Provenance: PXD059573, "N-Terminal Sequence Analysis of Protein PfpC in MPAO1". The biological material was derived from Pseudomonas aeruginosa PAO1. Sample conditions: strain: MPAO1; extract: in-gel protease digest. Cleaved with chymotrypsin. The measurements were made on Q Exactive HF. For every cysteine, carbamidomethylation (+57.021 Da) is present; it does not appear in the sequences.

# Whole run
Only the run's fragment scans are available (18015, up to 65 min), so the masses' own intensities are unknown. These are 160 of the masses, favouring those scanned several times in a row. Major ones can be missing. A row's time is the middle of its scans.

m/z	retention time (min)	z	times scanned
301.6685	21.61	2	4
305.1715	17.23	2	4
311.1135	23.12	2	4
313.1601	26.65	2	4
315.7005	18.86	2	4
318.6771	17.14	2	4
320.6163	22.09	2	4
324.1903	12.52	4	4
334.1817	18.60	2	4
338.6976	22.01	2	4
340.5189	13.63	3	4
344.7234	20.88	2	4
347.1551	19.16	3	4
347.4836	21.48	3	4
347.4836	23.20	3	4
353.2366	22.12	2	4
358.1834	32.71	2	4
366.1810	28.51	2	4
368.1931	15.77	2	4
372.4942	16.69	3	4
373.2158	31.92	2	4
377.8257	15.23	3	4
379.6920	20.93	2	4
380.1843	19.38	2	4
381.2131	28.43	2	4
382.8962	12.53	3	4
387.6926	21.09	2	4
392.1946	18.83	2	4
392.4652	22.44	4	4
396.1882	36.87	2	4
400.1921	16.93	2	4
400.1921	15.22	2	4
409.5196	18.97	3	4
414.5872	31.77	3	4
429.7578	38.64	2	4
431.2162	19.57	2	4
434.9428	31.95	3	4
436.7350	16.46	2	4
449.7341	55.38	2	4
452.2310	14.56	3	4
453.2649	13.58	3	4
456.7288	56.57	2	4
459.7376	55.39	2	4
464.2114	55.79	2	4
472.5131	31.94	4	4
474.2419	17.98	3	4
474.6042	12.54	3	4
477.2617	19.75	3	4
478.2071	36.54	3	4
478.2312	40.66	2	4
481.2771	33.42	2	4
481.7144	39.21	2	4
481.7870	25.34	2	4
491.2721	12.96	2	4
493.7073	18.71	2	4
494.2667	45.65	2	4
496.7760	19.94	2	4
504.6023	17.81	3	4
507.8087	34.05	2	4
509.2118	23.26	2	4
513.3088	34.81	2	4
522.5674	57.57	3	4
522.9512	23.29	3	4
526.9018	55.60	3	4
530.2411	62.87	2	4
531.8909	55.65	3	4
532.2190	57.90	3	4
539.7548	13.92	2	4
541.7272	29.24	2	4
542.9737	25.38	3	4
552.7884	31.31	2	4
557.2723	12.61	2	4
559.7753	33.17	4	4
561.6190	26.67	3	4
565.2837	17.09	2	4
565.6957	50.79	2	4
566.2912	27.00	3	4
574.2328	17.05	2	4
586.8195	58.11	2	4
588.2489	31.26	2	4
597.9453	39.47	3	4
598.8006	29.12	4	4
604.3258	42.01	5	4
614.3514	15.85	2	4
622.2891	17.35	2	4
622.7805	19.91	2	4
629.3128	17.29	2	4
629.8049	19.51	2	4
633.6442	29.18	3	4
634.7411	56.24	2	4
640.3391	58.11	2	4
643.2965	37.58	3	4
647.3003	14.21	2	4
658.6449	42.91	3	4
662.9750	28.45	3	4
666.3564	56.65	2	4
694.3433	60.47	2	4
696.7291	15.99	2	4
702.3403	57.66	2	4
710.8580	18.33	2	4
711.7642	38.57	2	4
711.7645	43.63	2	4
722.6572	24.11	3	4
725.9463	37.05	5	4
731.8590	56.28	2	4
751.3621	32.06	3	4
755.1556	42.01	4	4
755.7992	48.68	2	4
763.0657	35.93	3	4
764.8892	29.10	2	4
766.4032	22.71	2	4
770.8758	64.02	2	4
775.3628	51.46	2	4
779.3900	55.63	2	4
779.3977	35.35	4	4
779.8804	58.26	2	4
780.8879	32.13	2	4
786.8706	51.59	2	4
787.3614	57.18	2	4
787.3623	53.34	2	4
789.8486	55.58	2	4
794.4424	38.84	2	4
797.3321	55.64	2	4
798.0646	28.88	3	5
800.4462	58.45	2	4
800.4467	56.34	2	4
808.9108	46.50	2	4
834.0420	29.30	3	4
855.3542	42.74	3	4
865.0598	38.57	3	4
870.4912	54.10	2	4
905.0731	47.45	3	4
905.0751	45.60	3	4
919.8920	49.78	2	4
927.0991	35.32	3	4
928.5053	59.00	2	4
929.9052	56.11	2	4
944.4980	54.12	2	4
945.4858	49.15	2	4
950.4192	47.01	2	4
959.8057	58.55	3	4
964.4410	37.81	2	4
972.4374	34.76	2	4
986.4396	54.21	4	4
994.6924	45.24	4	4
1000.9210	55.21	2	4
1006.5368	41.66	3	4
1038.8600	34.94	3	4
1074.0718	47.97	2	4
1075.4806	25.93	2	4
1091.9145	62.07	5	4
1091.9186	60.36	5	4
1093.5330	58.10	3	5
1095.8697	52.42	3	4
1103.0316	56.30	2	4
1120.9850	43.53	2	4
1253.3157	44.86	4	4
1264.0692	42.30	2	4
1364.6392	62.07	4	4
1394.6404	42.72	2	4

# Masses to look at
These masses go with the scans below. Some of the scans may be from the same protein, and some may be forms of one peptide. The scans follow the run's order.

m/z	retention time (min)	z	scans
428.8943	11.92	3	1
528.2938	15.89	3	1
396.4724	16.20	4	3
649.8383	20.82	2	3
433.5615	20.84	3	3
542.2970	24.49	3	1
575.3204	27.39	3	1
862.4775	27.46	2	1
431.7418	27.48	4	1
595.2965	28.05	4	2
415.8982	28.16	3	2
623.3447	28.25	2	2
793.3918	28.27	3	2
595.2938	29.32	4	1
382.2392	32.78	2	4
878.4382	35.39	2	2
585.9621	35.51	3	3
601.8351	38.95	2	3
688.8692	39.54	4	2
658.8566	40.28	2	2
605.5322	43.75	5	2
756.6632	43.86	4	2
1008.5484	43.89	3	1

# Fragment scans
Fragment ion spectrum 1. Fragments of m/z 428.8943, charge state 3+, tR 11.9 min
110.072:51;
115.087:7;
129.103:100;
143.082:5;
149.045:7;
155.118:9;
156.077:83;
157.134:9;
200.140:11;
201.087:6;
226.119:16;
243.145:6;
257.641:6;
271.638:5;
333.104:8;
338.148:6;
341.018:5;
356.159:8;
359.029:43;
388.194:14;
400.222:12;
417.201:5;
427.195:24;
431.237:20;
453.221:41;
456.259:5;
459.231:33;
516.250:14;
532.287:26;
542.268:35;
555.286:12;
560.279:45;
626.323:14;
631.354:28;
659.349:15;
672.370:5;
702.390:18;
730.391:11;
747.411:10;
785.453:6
Top candidate: RSGSATVAKAEAH
Confidence: 99%
Protein: Ketol-acid reductoisomerase (NADP(+)) (ilvC, Q9HVA2)
Peak annotations:
110.07 imm(H)
156.08 y1
200.14 AK internal
201.09 AE internal
271.64 b6-H2O++
338.15 y3-H2O
356.16 y3
388.19 b4
400.22 AKAE internal
427.20 y4
431.24 a5
456.26 b10-H2O++
459.23 b5
532.29 a6
542.27 b6-H2O
555.29 y5
560.28 b6
626.32 y6
631.35 a7
659.35 b7
702.39 a8
730.39 b8

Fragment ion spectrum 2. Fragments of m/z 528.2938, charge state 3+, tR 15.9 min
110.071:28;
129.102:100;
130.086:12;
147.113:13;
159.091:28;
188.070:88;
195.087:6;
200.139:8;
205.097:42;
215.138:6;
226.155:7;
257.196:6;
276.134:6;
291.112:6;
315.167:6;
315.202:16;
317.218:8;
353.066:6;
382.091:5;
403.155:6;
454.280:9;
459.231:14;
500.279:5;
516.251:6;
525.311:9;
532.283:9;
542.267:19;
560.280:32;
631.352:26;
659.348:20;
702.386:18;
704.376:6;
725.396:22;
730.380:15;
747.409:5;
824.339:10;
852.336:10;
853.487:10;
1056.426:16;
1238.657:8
Against scan 1, the neutral mass is about 298.20 Da heavier. The peaks in common include that scan's b5, b6, b7 and b8. Shifted by that mass: scan 1's y1 to 454.28 (y4 here), y4 to 725.40 (y7 here), y5 to 853.49 (y8 here).
Top candidate: RSGSATVAKAEAHGLK
Confidence: 99%
Protein: Ketol-acid reductoisomerase (NADP(+)) (ilvC, Q9HVA2)
Peak annotations:
110.07 imm(H)
129.10 y1-H2O
130.09 y1-NH3
147.11 y1
317.22 y3
454.28 y4
459.23 b5
525.31 y5
532.28 a6
542.27 b6-H2O
560.28 b6
631.35 a7
659.35 b7
702.39 a8
725.40 y7
730.38 b8
853.49 y8

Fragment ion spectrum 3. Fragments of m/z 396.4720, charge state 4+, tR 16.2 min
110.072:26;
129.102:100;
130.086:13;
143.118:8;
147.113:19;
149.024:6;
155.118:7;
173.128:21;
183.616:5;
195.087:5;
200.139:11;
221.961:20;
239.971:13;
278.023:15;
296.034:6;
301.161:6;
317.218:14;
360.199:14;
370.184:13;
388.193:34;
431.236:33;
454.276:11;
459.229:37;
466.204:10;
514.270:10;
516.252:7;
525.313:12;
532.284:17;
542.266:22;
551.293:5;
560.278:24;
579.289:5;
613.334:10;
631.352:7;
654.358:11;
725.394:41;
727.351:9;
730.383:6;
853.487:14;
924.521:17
Same neutral mass as scan 2, at another charge and at about the same time. Shared peaks include scan 2's b6, b8, y1, y3, y4, y5, y7 and y8.
Top candidate: RSGSATVAKAEAHGLK
Confidence: 99%
Protein: Ketol-acid reductoisomerase (NADP(+)) (ilvC, Q9HVA2)
Peak annotations:
110.07 imm(H)
129.10 y1-H2O
130.09 y1-NH3
147.11 y1
195.09 HG internal
200.14 AK internal
301.16 b3
317.22 y3
360.20 a4
370.18 b4-H2O
388.19 b4
431.24 a5
454.28 y4
459.23 b5
525.31 y5
532.28 a6
542.27 b6-H2O
560.28 b6
654.36 y6
725.39 y7
730.38 b8
853.49 y8
924.52 y9

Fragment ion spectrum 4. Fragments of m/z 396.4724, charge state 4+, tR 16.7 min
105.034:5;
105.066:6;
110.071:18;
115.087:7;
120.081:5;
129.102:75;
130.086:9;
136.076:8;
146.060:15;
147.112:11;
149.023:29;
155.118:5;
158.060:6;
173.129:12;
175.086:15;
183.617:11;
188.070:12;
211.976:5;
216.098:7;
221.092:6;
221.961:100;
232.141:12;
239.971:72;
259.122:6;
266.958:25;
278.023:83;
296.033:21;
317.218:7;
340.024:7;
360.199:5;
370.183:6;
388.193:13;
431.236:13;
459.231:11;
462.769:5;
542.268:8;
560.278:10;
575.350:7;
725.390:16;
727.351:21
Same neutral mass as scan 2, in a different charge state. Shared peaks include that scan's b5, b6, y1, y3 and y7.
Top candidate: RSGSATVAKAEAHGLK
Confidence: 90%
Protein: Ketol-acid reductoisomerase (NADP(+)) (ilvC, Q9HVA2)
Peak annotations:
110.07 imm(H)
129.10 y1-H2O
130.09 y1-NH3
147.11 y1
317.22 y3
360.20 a4
370.18 b4-H2O
388.19 b4
431.24 a5
459.23 b5
462.77 y9++
542.27 b6-H2O
560.28 b6
725.39 y7

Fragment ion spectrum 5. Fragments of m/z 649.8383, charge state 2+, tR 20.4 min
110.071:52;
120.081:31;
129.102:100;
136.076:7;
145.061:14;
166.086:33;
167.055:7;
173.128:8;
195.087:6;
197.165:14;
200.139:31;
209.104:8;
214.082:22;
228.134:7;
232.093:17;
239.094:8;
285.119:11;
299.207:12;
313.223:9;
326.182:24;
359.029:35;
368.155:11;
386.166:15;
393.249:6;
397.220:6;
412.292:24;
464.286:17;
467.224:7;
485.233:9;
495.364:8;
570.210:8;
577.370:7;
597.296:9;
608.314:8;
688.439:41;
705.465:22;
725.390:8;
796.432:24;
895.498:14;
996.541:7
Top candidate: SGSATVAKAEAHGL
Confidence: 99%
Protein: Ketol-acid reductoisomerase (NADP(+)) (ilvC, Q9HVA2)
Peak annotations:
110.07 imm(H)
145.06 b2
214.08 b3-H2O
232.09 b3
285.12 b4-H2O
299.21 VAK internal
326.18 y3
386.17 b5-H2O
397.22 y4
485.23 b6-H2O
597.30 y6
725.39 y7
796.43 y8
895.50 y9
996.54 y10

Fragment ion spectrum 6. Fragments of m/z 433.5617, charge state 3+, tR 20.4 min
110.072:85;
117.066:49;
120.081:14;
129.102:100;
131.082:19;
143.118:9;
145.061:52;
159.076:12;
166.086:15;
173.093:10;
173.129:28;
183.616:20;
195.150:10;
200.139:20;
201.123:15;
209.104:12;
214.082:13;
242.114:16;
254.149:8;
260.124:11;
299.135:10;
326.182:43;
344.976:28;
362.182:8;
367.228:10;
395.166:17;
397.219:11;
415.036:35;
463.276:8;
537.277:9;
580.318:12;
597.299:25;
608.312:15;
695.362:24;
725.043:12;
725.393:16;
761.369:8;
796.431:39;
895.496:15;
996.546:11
The same neutral mass as scan 5, in a different charge state and at about the same time. Recurring here: scan 5's b2, y3, y4, y6, y7, y8, y9 and y10.
Top candidate: SGSATVAKAEAHGL
Confidence: 99%
Protein: Ketol-acid reductoisomerase (NADP(+)) (ilvC, Q9HVA2)
Peak annotations:
110.07 imm(H)
117.07 a2
131.08 SA-CO internal
145.06 b2
159.08 SA internal
173.09 AT internal
173.13 TV-CO internal
200.14 AK internal
201.12 TV internal
209.10 AH internal
214.08 b3-H2O
242.11 SAT-H2O internal
260.12 SAT internal
326.18 y3
395.17 EAHG internal
397.22 y4
597.30 y6
725.39 y7
796.43 y8
895.50 y9
996.55 y10

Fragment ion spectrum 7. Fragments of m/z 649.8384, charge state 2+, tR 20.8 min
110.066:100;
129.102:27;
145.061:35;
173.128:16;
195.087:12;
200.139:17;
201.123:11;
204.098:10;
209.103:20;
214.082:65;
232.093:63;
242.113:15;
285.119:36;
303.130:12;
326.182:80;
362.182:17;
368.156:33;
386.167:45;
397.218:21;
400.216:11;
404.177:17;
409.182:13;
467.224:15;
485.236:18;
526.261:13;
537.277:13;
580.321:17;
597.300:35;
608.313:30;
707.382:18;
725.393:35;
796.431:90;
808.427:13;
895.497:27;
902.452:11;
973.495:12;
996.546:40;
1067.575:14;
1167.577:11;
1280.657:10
The same precursor as scan 5 and at about the same time. The peaks in common include scan 5's b3, y3, y4, y6, y7, y8, y9 and y10.
Top candidate: SGSATVAKAEAHGL
Confidence: 99%
Protein: Ketol-acid reductoisomerase (NADP(+)) (ilvC, Q9HVA2)
Peak annotations:
145.06 b2
173.13 TV-CO internal
195.09 HG internal
200.14 AK internal
201.12 TV internal
204.10 a3
209.10 AH internal
214.08 b3-H2O
232.09 b3
285.12 b4-H2O
303.13 b4
326.18 y3
386.17 b5-H2O
397.22 y4
400.22 AKAE internal
404.18 b5
409.18 AEAH internal
485.24 b6-H2O
526.26 y5
597.30 y6
707.38 y7-H2O
725.39 y7
796.43 y8
895.50 y9
902.45 b10
973.50 b11
996.55 y10
1067.58 y11
1167.58 b13

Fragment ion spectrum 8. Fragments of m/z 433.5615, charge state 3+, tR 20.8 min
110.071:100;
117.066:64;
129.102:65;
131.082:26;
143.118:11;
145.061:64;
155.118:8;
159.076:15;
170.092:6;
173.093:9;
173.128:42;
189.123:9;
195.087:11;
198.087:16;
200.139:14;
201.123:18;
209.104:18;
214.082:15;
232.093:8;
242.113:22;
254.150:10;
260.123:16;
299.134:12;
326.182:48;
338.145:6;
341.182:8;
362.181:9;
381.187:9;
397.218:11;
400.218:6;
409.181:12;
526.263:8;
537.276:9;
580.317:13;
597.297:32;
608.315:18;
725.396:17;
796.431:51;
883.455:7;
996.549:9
Same neutral mass as scan 7, in a different charge state and at about the same time. The peaks in common include scan 7's b3, y3, y4, y5, y6, y7, y8 and y10.
Top candidate: SGSATVAKAEAHGL
Confidence: 99%
Protein: Ketol-acid reductoisomerase (NADP(+)) (ilvC, Q9HVA2)
Peak annotations:
110.07 imm(H)
117.07 a2
131.08 SA-CO internal
145.06 b2
159.08 SA internal
173.09 AT internal
173.13 TV-CO internal
189.12 y2
195.09 HG internal
200.14 AK internal
201.12 TV internal
209.10 AH internal
214.08 b3-H2O
232.09 b3
242.11 SAT-H2O internal
260.12 SAT internal
326.18 y3
338.15 EAH internal
397.22 y4
400.22 AKAE internal
409.18 AEAH internal
526.26 y5
597.30 y6
725.40 y7
796.43 y8
996.55 y10

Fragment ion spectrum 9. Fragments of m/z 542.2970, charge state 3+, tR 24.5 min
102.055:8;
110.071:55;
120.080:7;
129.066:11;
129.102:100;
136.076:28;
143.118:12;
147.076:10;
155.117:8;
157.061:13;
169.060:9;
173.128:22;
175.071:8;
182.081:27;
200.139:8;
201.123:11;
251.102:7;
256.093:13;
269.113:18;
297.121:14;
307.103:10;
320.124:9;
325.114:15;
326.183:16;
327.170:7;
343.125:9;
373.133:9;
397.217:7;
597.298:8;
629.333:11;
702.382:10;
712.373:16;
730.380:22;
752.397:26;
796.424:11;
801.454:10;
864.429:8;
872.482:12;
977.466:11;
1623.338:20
Against scan 6, the neutral mass is about 326.21 Da heavier. Recurring here: that scan's y3, y4, y6 and y8.
Top candidate: GLRSGSATVAKAEAHGL
Confidence: 90%
Protein: Ketol-acid reductoisomerase (NADP(+)) (ilvC, Q9HVA2)
Peak annotations:
102.06 imm(E)
110.07 imm(H)
143.12 a2
326.18 y3
397.22 y4
597.30 y6
629.33 b7
702.38 a8
712.37 b8-H2O
730.38 b8
796.42 y8

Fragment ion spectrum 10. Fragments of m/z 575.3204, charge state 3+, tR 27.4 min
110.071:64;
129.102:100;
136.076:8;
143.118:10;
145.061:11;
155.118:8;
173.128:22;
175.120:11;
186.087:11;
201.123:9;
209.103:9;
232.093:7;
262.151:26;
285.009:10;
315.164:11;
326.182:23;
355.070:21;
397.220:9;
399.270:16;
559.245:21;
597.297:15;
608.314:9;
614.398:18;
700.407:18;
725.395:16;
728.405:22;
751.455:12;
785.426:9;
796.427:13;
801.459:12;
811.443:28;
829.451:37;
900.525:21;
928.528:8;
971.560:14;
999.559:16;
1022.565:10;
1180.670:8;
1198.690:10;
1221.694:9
Relative to scan 9, the neutral mass is about 99.07 Da heavier. Recurring here: scan 9's y3, y4, y6 and y8. Shifted by that mass: scan 9's b7 to 728.41 (b8 here), b8 to 829.45 (b9 here).
Top candidate: VGLRSGSATVAKAEAHGL
Confidence: 90%
Protein: Ketol-acid reductoisomerase (NADP(+)) (ilvC, Q9HVA2)
Peak annotations:
110.07 imm(H)
129.10 a2
145.06 SG internal
173.13 TV-CO internal
201.12 TV internal
209.10 AH internal
232.09 SGS internal
326.18 y3
397.22 y4
597.30 y6
700.41 a8
725.40 y7
728.41 b8
796.43 y8
801.46 a9
811.44 b9-H2O
829.45 b9
900.53 a10
928.53 b10
971.56 a11
999.56 b11
1180.67 b13-H2O
1198.69 b13

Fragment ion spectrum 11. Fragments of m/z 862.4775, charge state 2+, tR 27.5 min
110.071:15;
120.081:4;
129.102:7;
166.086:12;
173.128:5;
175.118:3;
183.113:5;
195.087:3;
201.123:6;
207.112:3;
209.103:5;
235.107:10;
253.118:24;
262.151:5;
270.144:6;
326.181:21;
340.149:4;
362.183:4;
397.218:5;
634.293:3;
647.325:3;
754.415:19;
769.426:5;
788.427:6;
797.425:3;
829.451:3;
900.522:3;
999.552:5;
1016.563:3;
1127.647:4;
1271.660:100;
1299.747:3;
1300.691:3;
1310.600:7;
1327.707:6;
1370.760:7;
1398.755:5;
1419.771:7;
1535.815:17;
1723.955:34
The same neutral mass as scan 10, at another charge and at about the same time. The peaks in common include scan 10's b9, b11, y3 and y4.
Top candidate: VGLRSGSATVAKAEAHGL
Confidence: 90%
Protein: Ketol-acid reductoisomerase (NADP(+)) (ilvC, Q9HVA2)
Peak annotations:
110.07 imm(H)
129.10 a2
326.18 y3
397.22 y4
829.45 b9
999.55 b11
1127.65 b12
1327.71 b14
1370.76 a15
1398.76 b15
1535.82 b16

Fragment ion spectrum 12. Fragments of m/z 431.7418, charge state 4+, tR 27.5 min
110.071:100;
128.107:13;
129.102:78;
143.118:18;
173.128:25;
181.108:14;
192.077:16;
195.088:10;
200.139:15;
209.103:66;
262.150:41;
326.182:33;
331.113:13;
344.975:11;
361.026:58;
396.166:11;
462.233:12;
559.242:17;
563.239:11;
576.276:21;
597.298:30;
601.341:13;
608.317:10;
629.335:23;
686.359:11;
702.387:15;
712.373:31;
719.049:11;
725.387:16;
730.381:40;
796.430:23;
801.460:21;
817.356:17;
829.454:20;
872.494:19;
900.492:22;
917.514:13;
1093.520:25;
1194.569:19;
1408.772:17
Same neutral mass as scan 10, in a different charge state and at about the same time. The peaks in common include scan 10's b9, y3, y6, y7 and y8.
Top candidate: VGLRSGSATVAKAEAHGL
Confidence: 90%
Protein: Ketol-acid reductoisomerase (NADP(+)) (ilvC, Q9HVA2)
Peak annotations:
110.07 imm(H)
129.10 a2
326.18 y3
597.30 y6
725.39 y7
796.43 y8
801.46 a9
829.45 b9

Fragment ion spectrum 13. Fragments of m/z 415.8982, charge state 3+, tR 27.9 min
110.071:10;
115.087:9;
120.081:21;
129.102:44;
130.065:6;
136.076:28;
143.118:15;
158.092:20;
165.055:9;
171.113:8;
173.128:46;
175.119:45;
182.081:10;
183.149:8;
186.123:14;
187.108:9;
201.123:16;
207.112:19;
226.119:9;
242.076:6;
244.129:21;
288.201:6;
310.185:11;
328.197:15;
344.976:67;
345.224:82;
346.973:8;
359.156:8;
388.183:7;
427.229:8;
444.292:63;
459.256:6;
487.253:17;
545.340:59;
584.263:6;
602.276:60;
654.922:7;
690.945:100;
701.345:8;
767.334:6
Top candidate: KDSGVDVTVGLR
Confidence: 99%
Protein: Ketol-acid reductoisomerase (NADP(+)) (ilvC, Q9HVA2)
Peak annotations:
143.12 GL-CO internal
158.09 y1-NH3
171.11 GL internal
173.13 VT-CO internal
175.12 y1
201.12 VT internal
226.12 b2-H2O
244.13 b2
288.20 y2
328.20 y3-NH3
345.22 y3
359.16 DSGV internal
388.18 b4
444.29 y4
459.26 a5
487.25 b5
545.34 y5
584.26 b6-H2O
602.28 b6
701.35 b7

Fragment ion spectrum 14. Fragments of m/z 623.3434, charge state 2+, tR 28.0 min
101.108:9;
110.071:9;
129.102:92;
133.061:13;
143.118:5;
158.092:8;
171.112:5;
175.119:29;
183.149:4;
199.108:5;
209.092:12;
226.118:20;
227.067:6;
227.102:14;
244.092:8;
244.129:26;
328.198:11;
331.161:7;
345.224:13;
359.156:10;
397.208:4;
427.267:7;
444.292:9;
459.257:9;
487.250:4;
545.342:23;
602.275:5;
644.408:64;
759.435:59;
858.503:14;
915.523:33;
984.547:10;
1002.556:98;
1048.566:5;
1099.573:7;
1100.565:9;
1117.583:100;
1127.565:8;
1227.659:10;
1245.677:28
Same neutral mass as scan 13, at another charge and at about the same time. The peaks in common include that scan's b2, b5, b6, y1, y3, y4 and y5.
Top candidate: KDSGVDVTVGLR
Confidence: 99%
Protein: Ketol-acid reductoisomerase (NADP(+)) (ilvC, Q9HVA2)
Peak annotations:
101.11 a1
143.12 GL-CO internal
158.09 y1-NH3
171.11 GL internal
175.12 y1
226.12 b2-H2O
227.10 b2-NH3
244.13 b2
328.20 y3-NH3
331.16 b3
345.22 y3
359.16 DSGV internal
427.27 y4-NH3
444.29 y4
459.26 a5
487.25 b5
545.34 y5
602.28 b6
644.41 y6
759.44 y7
858.50 y8
915.52 y9
984.55 y10-H2O
1002.56 y10
1099.57 y11-H2O
1100.57 y11-NH3
1117.58 y11
1245.68 parent

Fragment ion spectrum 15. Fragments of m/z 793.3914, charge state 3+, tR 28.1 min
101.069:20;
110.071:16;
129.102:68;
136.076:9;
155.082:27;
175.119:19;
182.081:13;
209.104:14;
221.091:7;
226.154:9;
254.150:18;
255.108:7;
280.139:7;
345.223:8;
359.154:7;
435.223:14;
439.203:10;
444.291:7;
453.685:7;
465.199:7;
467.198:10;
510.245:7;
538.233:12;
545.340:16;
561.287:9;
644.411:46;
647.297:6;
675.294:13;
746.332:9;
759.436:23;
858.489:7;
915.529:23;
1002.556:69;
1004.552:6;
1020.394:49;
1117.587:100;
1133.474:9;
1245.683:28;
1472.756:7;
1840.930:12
Relative to scan 13, this peptide measures about 1132.48 Da heavier. The peaks in common include scan 13's y1, y3, y4 and y5.
Top candidate: GSQGHAHACNLKDSGVDVTVGLR
Confidence: 99%
Protein: Ketol-acid reductoisomerase (NADP(+)) (ilvC, Q9HVA2)
Peak annotations:
101.07 imm(Q)
110.07 imm(H)
175.12 y1
209.10 HA internal
255.11 b3-H2O
280.14 AHA internal
345.22 y3
359.15 DSGV internal
439.20 a5
444.29 y4
453.69 b9++
467.20 b5
538.23 b6
545.34 y5
644.41 y6
647.30 a7
675.29 b7
746.33 b8
759.44 y7
915.53 y9
1002.56 y10
1020.39 b10
1117.59 y11
1133.47 b11
1245.68 y12
1840.93 y17

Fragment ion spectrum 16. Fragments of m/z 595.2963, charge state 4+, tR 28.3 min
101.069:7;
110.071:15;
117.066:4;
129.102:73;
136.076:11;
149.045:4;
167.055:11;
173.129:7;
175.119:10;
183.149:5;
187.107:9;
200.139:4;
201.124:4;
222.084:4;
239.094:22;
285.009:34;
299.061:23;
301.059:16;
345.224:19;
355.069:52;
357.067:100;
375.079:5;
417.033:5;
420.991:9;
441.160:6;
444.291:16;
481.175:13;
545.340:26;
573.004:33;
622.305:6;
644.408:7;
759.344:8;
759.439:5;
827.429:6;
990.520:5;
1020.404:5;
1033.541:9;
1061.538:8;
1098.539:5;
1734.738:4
The same neutral mass as scan 15, in a different charge state and at about the same time. Recurring here: scan 15's b10, y1, y3, y4, y5, y6 and y7.
Top candidate: GSQGHAHACNLKDSGVDVTVGLR
Confidence: 90%
Protein: Ketol-acid reductoisomerase (NADP(+)) (ilvC, Q9HVA2)
Peak annotations:
101.07 imm(Q)
110.07 imm(H)
117.07 a2
175.12 y1
345.22 y3
444.29 y4
545.34 y5
644.41 y6
759.44 y7
1020.40 b10

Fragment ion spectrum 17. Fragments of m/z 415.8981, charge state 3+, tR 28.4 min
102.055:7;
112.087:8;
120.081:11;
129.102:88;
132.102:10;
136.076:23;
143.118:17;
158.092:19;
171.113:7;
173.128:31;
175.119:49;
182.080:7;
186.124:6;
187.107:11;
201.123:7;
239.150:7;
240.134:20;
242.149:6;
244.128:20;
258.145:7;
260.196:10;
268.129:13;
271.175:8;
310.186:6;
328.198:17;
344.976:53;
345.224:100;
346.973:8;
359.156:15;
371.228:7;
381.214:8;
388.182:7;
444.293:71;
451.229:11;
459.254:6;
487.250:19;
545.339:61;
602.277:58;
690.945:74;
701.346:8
The same neutral mass as scan 14, in a different charge state and at about the same time. Shared peaks include that scan's b2, b5, b6, y1, y3, y4 and y5.
Top candidate: KDSGVDVTVGLR
Confidence: 99%
Protein: Ketol-acid reductoisomerase (NADP(+)) (ilvC, Q9HVA2)
Peak annotations:
112.09 imm(R-NH3)
143.12 GL-CO internal
158.09 y1-NH3
171.11 GL internal
173.13 VT-CO internal
175.12 y1
201.12 VT internal
240.13 TVG-H2O internal
244.13 b2
258.15 TVG internal
271.18 y2-NH3
328.20 y3-NH3
345.22 y3
359.16 DSGV internal
371.23 TVGL internal
388.18 b4
444.29 y4
459.25 a5
487.25 b5
545.34 y5
602.28 b6
701.35 b7

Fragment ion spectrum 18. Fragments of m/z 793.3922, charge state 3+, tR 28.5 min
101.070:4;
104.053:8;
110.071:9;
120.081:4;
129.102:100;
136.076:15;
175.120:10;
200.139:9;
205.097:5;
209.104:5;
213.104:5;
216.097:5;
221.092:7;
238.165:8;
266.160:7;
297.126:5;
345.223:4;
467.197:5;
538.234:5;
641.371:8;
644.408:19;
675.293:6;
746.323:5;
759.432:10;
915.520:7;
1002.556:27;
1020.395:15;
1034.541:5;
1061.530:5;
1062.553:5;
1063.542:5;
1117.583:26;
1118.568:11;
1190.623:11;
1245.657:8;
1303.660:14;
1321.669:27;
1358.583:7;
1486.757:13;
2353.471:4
Same neutral mass as scan 16, at another charge and at about the same time. Shared peaks include scan 16's b10, y1, y3, y6 and y7.
Top candidate: GSQGHAHACNLKDSGVDVTVGLR
Confidence: 99%
Protein: Ketol-acid reductoisomerase (NADP(+)) (ilvC, Q9HVA2)
Peak annotations:
101.07 imm(Q)
110.07 imm(H)
175.12 y1
345.22 y3
467.20 b5
538.23 b6
644.41 y6
675.29 b7
746.32 b8
759.43 y7
915.52 y9
1002.56 y10
1020.40 b10
1117.58 y11
1245.66 y12
1358.58 b13-H2O

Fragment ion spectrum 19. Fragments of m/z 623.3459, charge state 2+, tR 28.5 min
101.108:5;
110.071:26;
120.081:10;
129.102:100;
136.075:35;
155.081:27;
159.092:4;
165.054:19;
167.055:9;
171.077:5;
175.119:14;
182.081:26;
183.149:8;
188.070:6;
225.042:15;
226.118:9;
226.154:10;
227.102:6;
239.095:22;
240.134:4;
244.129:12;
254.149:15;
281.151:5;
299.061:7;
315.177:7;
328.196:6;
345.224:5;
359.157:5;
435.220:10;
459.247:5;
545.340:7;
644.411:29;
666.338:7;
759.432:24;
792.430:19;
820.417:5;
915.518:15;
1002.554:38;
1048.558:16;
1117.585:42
The same neutral mass as scan 13, in a different charge state. The peaks in common include scan 13's b2, y1, y3 and y5.
Top candidate: KDSGVDVTVGLR
Confidence: 99%
Protein: Ketol-acid reductoisomerase (NADP(+)) (ilvC, Q9HVA2)
Peak annotations:
101.11 a1
175.12 y1
226.12 b2-H2O
227.10 b2-NH3
244.13 b2
328.20 y3-NH3
345.22 y3
359.16 DSGV internal
545.34 y5
644.41 y6
759.43 y7
915.52 y9
1002.55 y10
1117.59 y11

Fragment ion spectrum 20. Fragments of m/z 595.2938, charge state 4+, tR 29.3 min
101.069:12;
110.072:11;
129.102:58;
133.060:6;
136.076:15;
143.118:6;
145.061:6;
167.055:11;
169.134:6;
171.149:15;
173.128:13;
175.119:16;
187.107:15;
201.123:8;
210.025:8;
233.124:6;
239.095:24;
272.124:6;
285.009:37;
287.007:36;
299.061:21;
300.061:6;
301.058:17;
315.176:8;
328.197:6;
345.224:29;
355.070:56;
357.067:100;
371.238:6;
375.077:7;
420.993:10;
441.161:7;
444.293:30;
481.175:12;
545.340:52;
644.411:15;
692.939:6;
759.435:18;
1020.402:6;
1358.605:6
The same neutral mass as scan 15, in a different charge state. The peaks in common include scan 15's b10, y1, y3, y4, y5, y6 and y7.
Top candidate: GSQGHAHACNLKDSGVDVTVGLR
Confidence: 90%
Protein: Ketol-acid reductoisomerase (NADP(+)) (ilvC, Q9HVA2)
Peak annotations:
101.07 imm(Q)
110.07 imm(H)
145.06 b2
175.12 y1
272.12 GVD internal
328.20 y3-NH3
345.22 y3
444.29 y4
545.34 y5
644.41 y6
759.44 y7
1020.40 b10
1358.61 b13-H2O

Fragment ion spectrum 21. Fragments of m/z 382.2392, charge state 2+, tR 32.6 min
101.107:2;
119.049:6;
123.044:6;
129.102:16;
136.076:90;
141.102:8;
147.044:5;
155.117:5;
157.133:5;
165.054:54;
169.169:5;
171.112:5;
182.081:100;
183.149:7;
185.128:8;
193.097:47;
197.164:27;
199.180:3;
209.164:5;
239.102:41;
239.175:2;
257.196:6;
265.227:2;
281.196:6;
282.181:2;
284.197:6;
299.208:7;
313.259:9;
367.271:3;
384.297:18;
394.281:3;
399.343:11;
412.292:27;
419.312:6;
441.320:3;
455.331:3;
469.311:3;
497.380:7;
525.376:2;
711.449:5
Top candidate: KVAIIGY
Confidence: 98%
Protein: Ketol-acid reductoisomerase (NADP(+)) (ilvC, Q9HVA2)
Peak annotations:
101.11 a1
136.08 imm(Y)
157.13 AI-CO internal
171.11 VA internal
182.08 y1
185.13 AI internal
239.10 y2
281.20 b3-H2O
282.18 b3-NH3
284.20 VAI internal
299.21 b3
384.30 a4
394.28 b4-H2O
412.29 b4
497.38 a5
525.38 b5

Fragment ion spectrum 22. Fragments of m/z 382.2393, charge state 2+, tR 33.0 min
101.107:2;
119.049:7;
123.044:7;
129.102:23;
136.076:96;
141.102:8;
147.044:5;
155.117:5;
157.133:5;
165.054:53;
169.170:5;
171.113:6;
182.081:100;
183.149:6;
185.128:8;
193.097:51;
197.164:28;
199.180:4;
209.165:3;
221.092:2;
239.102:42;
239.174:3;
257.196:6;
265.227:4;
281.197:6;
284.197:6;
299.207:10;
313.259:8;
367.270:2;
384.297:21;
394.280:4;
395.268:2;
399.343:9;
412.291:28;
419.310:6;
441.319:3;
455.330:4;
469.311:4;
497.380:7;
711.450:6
The same precursor as scan 21 and at about the same time. Shared peaks include that scan's b3, b4, y1 and y2.
Top candidate: KVAIIGY
Confidence: 99%
Protein: Ketol-acid reductoisomerase (NADP(+)) (ilvC, Q9HVA2)
Peak annotations:
101.11 a1
136.08 imm(Y)
157.13 AI-CO internal
171.11 VA internal
182.08 y1
185.13 AI internal
221.09 y2-H2O
239.10 y2
281.20 b3-H2O
284.20 VAI internal
299.21 b3
384.30 a4
394.28 b4-H2O
395.27 b4-NH3
412.29 b4

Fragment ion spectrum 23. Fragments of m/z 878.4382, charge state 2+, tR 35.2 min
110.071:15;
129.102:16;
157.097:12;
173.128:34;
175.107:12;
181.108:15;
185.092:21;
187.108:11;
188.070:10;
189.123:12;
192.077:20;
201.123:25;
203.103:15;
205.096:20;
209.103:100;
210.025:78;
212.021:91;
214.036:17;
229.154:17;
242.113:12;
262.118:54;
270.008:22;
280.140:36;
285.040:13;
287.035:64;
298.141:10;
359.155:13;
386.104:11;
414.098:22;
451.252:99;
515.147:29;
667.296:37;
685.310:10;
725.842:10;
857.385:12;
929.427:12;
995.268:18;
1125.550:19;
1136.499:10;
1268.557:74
Top candidate: AHACNLKDSGVDVTVGL
Confidence: 90%
Protein: Ketol-acid reductoisomerase (NADP(+)) (ilvC, Q9HVA2)
Peak annotations:
110.07 imm(H)
181.11 a2
189.12 y2
209.10 b2
280.14 b3
359.16 DSGV internal
667.30 b6
725.84 b14-H2O++
1268.56 b12

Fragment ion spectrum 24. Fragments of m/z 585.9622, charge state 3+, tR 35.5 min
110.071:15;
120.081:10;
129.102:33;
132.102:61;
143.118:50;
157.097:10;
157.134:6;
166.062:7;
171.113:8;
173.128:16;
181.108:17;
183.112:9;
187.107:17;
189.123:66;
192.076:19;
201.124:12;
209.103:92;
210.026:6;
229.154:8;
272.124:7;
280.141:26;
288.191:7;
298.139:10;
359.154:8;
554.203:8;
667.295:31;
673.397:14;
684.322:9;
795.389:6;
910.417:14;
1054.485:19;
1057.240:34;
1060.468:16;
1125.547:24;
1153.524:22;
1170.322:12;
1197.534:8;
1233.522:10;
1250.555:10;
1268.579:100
The same neutral mass as scan 23, in a different charge state and at about the same time. The peaks in common include that scan's b2, b3, b6, b12 and y2.
Top candidate: AHACNLKDSGVDVTVGL
Confidence: 99%
Protein: Ketol-acid reductoisomerase (NADP(+)) (ilvC, Q9HVA2)
Peak annotations:
110.07 imm(H)
129.10 GV-CO internal
132.10 y1
157.10 GV internal
171.11 y2-H2O
173.13 VT-CO internal
181.11 a2
183.11 VT-H2O internal
189.12 y2
201.12 VT internal
209.10 b2
272.12 GVD internal
280.14 b3
288.19 y3
359.15 DSGV internal
667.30 b6
684.32 b13++
795.39 b7
910.42 b8
1054.49 b10
1250.56 b12-H2O
1268.58 b12

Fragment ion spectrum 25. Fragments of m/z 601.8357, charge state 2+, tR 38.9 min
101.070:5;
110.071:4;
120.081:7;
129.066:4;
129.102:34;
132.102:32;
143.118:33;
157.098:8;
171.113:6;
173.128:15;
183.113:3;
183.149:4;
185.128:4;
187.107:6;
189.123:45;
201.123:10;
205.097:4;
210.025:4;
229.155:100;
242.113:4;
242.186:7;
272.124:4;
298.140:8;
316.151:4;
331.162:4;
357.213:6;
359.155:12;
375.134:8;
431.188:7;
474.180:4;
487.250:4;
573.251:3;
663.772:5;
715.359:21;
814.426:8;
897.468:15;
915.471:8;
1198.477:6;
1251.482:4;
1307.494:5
Against scan 24, this peptide measures about 553.21 Da lighter. Shared peaks include that scan's y1 and y2. Shifted by that mass: that scan's b7 to 242.19 (b2 here), b8 to 357.21 (b3 here), b12 to 715.36 (b7 here).
Top candidate: LKDSGVDVTVGL
Confidence: 99%
Protein: Ketol-acid reductoisomerase (NADP(+)) (ilvC, Q9HVA2)
Peak annotations:
132.10 y1
171.11 y2-H2O
189.12 y2
242.19 b2
272.12 GVD internal
298.14 DVT-H2O internal
316.15 DVT internal
331.16 KDS internal
357.21 b3
359.16 DSGV internal
715.36 b7
814.43 b8
897.47 b9-H2O
915.47 b9

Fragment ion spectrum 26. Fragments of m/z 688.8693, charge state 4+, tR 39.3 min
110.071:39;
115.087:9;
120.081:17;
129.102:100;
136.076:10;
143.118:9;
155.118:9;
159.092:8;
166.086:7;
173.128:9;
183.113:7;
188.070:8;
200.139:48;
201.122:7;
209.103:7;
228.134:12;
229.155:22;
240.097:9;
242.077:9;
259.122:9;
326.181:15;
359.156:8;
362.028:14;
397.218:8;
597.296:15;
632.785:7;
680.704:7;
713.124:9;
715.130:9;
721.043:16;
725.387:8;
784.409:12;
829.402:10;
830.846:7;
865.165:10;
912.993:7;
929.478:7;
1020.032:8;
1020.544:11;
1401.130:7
Relative to scan 10, the neutral mass is about 1028.51 Da heavier. Recurring here: that scan's y3, y4, y6 and y7.
Top candidate: NLKDSGVDVTVGLRSGSATVAKAEAHGL
Confidence: 90%
Protein: Ketol-acid reductoisomerase (NADP(+)) (ilvC, Q9HVA2)
Peak annotations:
110.07 imm(H)
200.14 a2
228.13 b2
326.18 y3
359.16 DSGV internal
397.22 y4
597.30 y6
725.39 y7
829.40 b8
912.99 y19++
929.48 b19++
1020.03 y21++

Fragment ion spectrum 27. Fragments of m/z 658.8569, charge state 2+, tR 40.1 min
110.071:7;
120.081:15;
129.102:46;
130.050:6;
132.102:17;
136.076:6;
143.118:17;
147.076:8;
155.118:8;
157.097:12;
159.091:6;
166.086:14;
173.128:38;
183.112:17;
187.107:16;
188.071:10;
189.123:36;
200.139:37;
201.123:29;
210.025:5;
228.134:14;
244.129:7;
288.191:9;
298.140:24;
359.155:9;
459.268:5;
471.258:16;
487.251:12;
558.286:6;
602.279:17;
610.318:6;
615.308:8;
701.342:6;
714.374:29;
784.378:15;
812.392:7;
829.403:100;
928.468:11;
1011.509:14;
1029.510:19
Relative to scan 25, the neutral mass is about 114.04 Da heavier. Recurring here: that scan's y1 and y2. Moved by the same mass: scan 25's b3 to 471.26 (b4 here), b7 to 829.40 (b8 here), b8 to 928.47 (b9 here), b9 to 1029.51 (b10 here).
Top candidate: NLKDSGVDVTVGL
Confidence: 99%
Protein: Ketol-acid reductoisomerase (NADP(+)) (ilvC, Q9HVA2)
Peak annotations:
129.10 GV-CO internal
132.10 y1
157.10 GV internal
173.13 VT-CO internal
183.11 VT-H2O internal
189.12 y2
200.14 a2
201.12 VT internal
228.13 b2
244.13 KD internal
288.19 y3
359.16 DSGV internal
471.26 b4
558.29 b5
615.31 b6
714.37 b7
829.40 b8
928.47 b9
1011.51 b10-H2O
1029.51 b10

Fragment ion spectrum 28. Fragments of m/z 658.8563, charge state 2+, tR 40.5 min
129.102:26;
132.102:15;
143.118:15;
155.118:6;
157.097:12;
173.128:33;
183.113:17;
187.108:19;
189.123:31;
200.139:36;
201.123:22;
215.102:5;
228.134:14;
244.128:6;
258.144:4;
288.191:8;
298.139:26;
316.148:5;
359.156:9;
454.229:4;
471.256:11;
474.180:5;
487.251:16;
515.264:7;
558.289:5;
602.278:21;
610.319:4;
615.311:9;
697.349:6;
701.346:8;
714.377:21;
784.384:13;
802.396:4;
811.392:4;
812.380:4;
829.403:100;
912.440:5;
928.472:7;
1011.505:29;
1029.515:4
Same precursor as scan 27 and at about the same time. Shared peaks include that scan's b6, b7, b8, b9, b10, y1, y2 and y3.
Top candidate: NLKDSGVDVTVGL
Confidence: 99%
Protein: Ketol-acid reductoisomerase (NADP(+)) (ilvC, Q9HVA2)
Peak annotations:
129.10 GV-CO internal
132.10 y1
157.10 GV internal
173.13 VT-CO internal
183.11 VT-H2O internal
187.11 VD-CO internal
189.12 y2
200.14 a2
201.12 VT internal
215.10 VD internal
228.13 b2
244.13 KD internal
258.14 TVG internal
288.19 y3
298.14 DVT-H2O internal
316.15 DVT internal
359.16 DSGV internal
454.23 b4-NH3
471.26 b4
515.26 b10++
558.29 b5
615.31 b6
697.35 b7-NH3
714.38 b7
811.39 b8-H2O
812.38 b8-NH3
829.40 b8
928.47 b9
1011.51 b10-H2O
1029.52 b10

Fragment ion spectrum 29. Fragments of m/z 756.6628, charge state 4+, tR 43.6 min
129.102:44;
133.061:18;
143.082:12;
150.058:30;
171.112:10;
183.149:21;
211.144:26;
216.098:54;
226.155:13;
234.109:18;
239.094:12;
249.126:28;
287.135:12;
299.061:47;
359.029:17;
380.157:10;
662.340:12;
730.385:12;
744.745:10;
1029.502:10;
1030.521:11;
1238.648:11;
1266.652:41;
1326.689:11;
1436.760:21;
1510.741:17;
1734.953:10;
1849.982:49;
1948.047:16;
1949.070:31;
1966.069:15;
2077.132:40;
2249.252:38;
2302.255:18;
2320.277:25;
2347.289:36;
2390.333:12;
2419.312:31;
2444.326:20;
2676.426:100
Top candidate: RSGSATVAKAEAHGLKVADVKTAVAAADVVM
Confidence: 90%
Protein: Ketol-acid reductoisomerase (NADP(+)) (ilvC, Q9HVA2)
Peak annotations:
143.08 AA internal
150.06 y1
171.11 VA internal
216.10 GSA internal
249.13 y2
662.34 b14++
730.39 b8
1266.65 b13
1436.76 b15
1734.95 b18
1849.98 b19
1948.05 y20-H2O
1949.07 b20
1966.07 y20
2077.13 b21
2249.25 b23
2347.29 y24-H2O
2419.31 b25
2676.43 b28

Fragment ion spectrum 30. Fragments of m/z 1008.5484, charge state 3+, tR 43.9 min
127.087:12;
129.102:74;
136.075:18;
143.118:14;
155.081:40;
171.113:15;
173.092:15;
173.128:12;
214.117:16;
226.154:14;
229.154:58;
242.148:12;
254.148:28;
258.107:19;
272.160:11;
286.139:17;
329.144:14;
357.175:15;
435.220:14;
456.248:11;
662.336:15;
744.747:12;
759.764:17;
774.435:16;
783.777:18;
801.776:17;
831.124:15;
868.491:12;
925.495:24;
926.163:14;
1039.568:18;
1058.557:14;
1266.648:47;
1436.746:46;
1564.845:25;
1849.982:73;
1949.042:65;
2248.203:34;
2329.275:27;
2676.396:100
Same neutral mass as scan 29, in a different charge state and at about the same time. The peaks in common include scan 29's b13, b14++, b15, b19, b20 and b28.
Top candidate: RSGSATVAKAEAHGLKVADVKTAVAAADVVM
Confidence: 90%
Protein: Ketol-acid reductoisomerase (NADP(+)) (ilvC, Q9HVA2)
Peak annotations:
143.12 VA-CO internal
155.08 AT-H2O internal
171.11 VA internal
173.09 AT internal
214.12 AAA internal
242.15 AVA internal
254.15 ATV-H2O internal
258.11 AAD internal
272.16 ATV internal
286.14 VAD internal
329.14 AAAD internal
357.18 b8-NH3++
456.25 b10-H2O++
662.34 b14++
925.50 b19++
1058.56 b11
1266.65 b13
1436.75 b15
1564.85 b16
1849.98 b19
1949.04 b20
2676.40 b28

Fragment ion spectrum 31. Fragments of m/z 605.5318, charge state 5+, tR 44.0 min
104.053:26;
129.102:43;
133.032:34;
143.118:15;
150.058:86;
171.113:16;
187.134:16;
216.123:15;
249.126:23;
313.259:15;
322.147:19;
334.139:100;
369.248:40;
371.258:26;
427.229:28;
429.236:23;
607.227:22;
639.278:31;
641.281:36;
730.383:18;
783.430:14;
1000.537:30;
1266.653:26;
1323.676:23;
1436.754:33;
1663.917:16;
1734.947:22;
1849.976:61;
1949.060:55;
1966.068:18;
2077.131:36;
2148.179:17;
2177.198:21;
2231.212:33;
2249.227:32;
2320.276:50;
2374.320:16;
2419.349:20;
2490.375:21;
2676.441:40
Same neutral mass as scan 29, at another charge and at about the same time. The peaks in common include that scan's b20, b21, b23, b25, b28, y1, y2 and y20.
Top candidate: RSGSATVAKAEAHGLKVADVKTAVAAADVVM
Confidence: 99%
Protein: Ketol-acid reductoisomerase (NADP(+)) (ilvC, Q9HVA2)
Peak annotations:
104.05 imm(M)
143.12 VA-CO internal
150.06 y1
171.11 VA internal
249.13 y2
730.38 b8
783.43 b24+++
1266.65 b13
1323.68 b14
1436.75 b15
1663.92 b17
1734.95 b18
1849.98 b19
1949.06 b20
1966.07 y20
2077.13 b21
2231.21 b23-H2O
2249.23 b23
2419.35 b25
2490.38 b26
2676.44 b28

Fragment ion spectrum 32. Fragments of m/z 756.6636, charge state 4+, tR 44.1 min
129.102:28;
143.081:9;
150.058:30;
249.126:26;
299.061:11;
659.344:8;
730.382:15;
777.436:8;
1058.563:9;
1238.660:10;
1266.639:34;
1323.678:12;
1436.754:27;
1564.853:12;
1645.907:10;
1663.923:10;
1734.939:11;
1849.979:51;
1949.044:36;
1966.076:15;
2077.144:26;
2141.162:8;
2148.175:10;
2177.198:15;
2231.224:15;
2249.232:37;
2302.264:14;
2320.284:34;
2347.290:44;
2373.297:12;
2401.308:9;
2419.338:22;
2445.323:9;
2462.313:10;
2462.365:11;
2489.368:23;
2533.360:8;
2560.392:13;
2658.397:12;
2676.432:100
Same neutral mass as scan 30, at another charge and at about the same time. The peaks in common include that scan's b11, b13, b15, b16, b19, b20 and b28.
Top candidate: RSGSATVAKAEAHGLKVADVKTAVAAADVVM
Confidence: 99%
Protein: Ketol-acid reductoisomerase (NADP(+)) (ilvC, Q9HVA2)
Peak annotations:
143.08 AA internal
150.06 y1
249.13 y2
659.34 b7
730.38 b8
1058.56 b11
1238.66 a13
1266.64 b13
1323.68 b14
1436.75 b15
1564.85 b16
1645.91 b17-H2O
1663.92 b17
1734.94 b18
1849.98 b19
1949.04 b20
1966.08 y20
2077.14 b21
2231.22 b23-H2O
2249.23 b23
2347.29 y24-H2O
2401.31 b25-H2O
2419.34 b25
2676.43 b28

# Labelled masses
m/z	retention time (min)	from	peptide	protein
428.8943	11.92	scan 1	RSGSATVAKAEAH	ilvC
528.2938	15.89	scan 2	RSGSATVAKAEAHGLK	ilvC
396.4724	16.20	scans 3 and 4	RSGSATVAKAEAHGLK	ilvC
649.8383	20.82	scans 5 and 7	SGSATVAKAEAHGL	ilvC
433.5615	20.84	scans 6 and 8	SGSATVAKAEAHGL	ilvC
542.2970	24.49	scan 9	GLRSGSATVAKAEAHGL	ilvC
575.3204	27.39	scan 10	VGLRSGSATVAKAEAHGL	ilvC
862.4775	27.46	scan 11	VGLRSGSATVAKAEAHGL	ilvC
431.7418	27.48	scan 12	VGLRSGSATVAKAEAHGL	ilvC
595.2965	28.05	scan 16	GSQGHAHACNLKDSGVDVTVGLR	ilvC
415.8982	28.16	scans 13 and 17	KDSGVDVTVGLR	ilvC
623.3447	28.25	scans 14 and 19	KDSGVDVTVGLR	ilvC
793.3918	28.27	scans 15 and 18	GSQGHAHACNLKDSGVDVTVGLR	ilvC
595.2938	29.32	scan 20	GSQGHAHACNLKDSGVDVTVGLR	ilvC
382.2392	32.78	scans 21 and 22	KVAIIGY	ilvC
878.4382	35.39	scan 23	AHACNLKDSGVDVTVGL	ilvC
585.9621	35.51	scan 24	AHACNLKDSGVDVTVGL	ilvC
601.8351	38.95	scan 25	LKDSGVDVTVGL	ilvC
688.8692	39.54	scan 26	NLKDSGVDVTVGLRSGSATVAKAEAHGL	ilvC
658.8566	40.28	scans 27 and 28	NLKDSGVDVTVGL	ilvC
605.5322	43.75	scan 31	RSGSATVAKAEAHGLKVADVKTAVAAADVVM	ilvC
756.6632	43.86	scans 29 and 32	RSGSATVAKAEAHGLKVADVKTAVAAADVVM	ilvC
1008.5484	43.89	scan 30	RSGSATVAKAEAHGLKVADVKTAVAAADVVM	ilvC

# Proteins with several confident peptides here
- Scans 1, 2, 3, 4, 5, 6, 7, 8, 9, 10, 11, 12, 13, 14, 15, 16, 17, 18, 19, 20, 21, 22, 23, 24, 25, 26, 27, 28, 29, 30, 31 and 32: 13 peptides of Ketol-acid reductoisomerase (NADP(+)) (ilvC, Q9HVA2). These scans cover residues 18-77 of its 338 residues.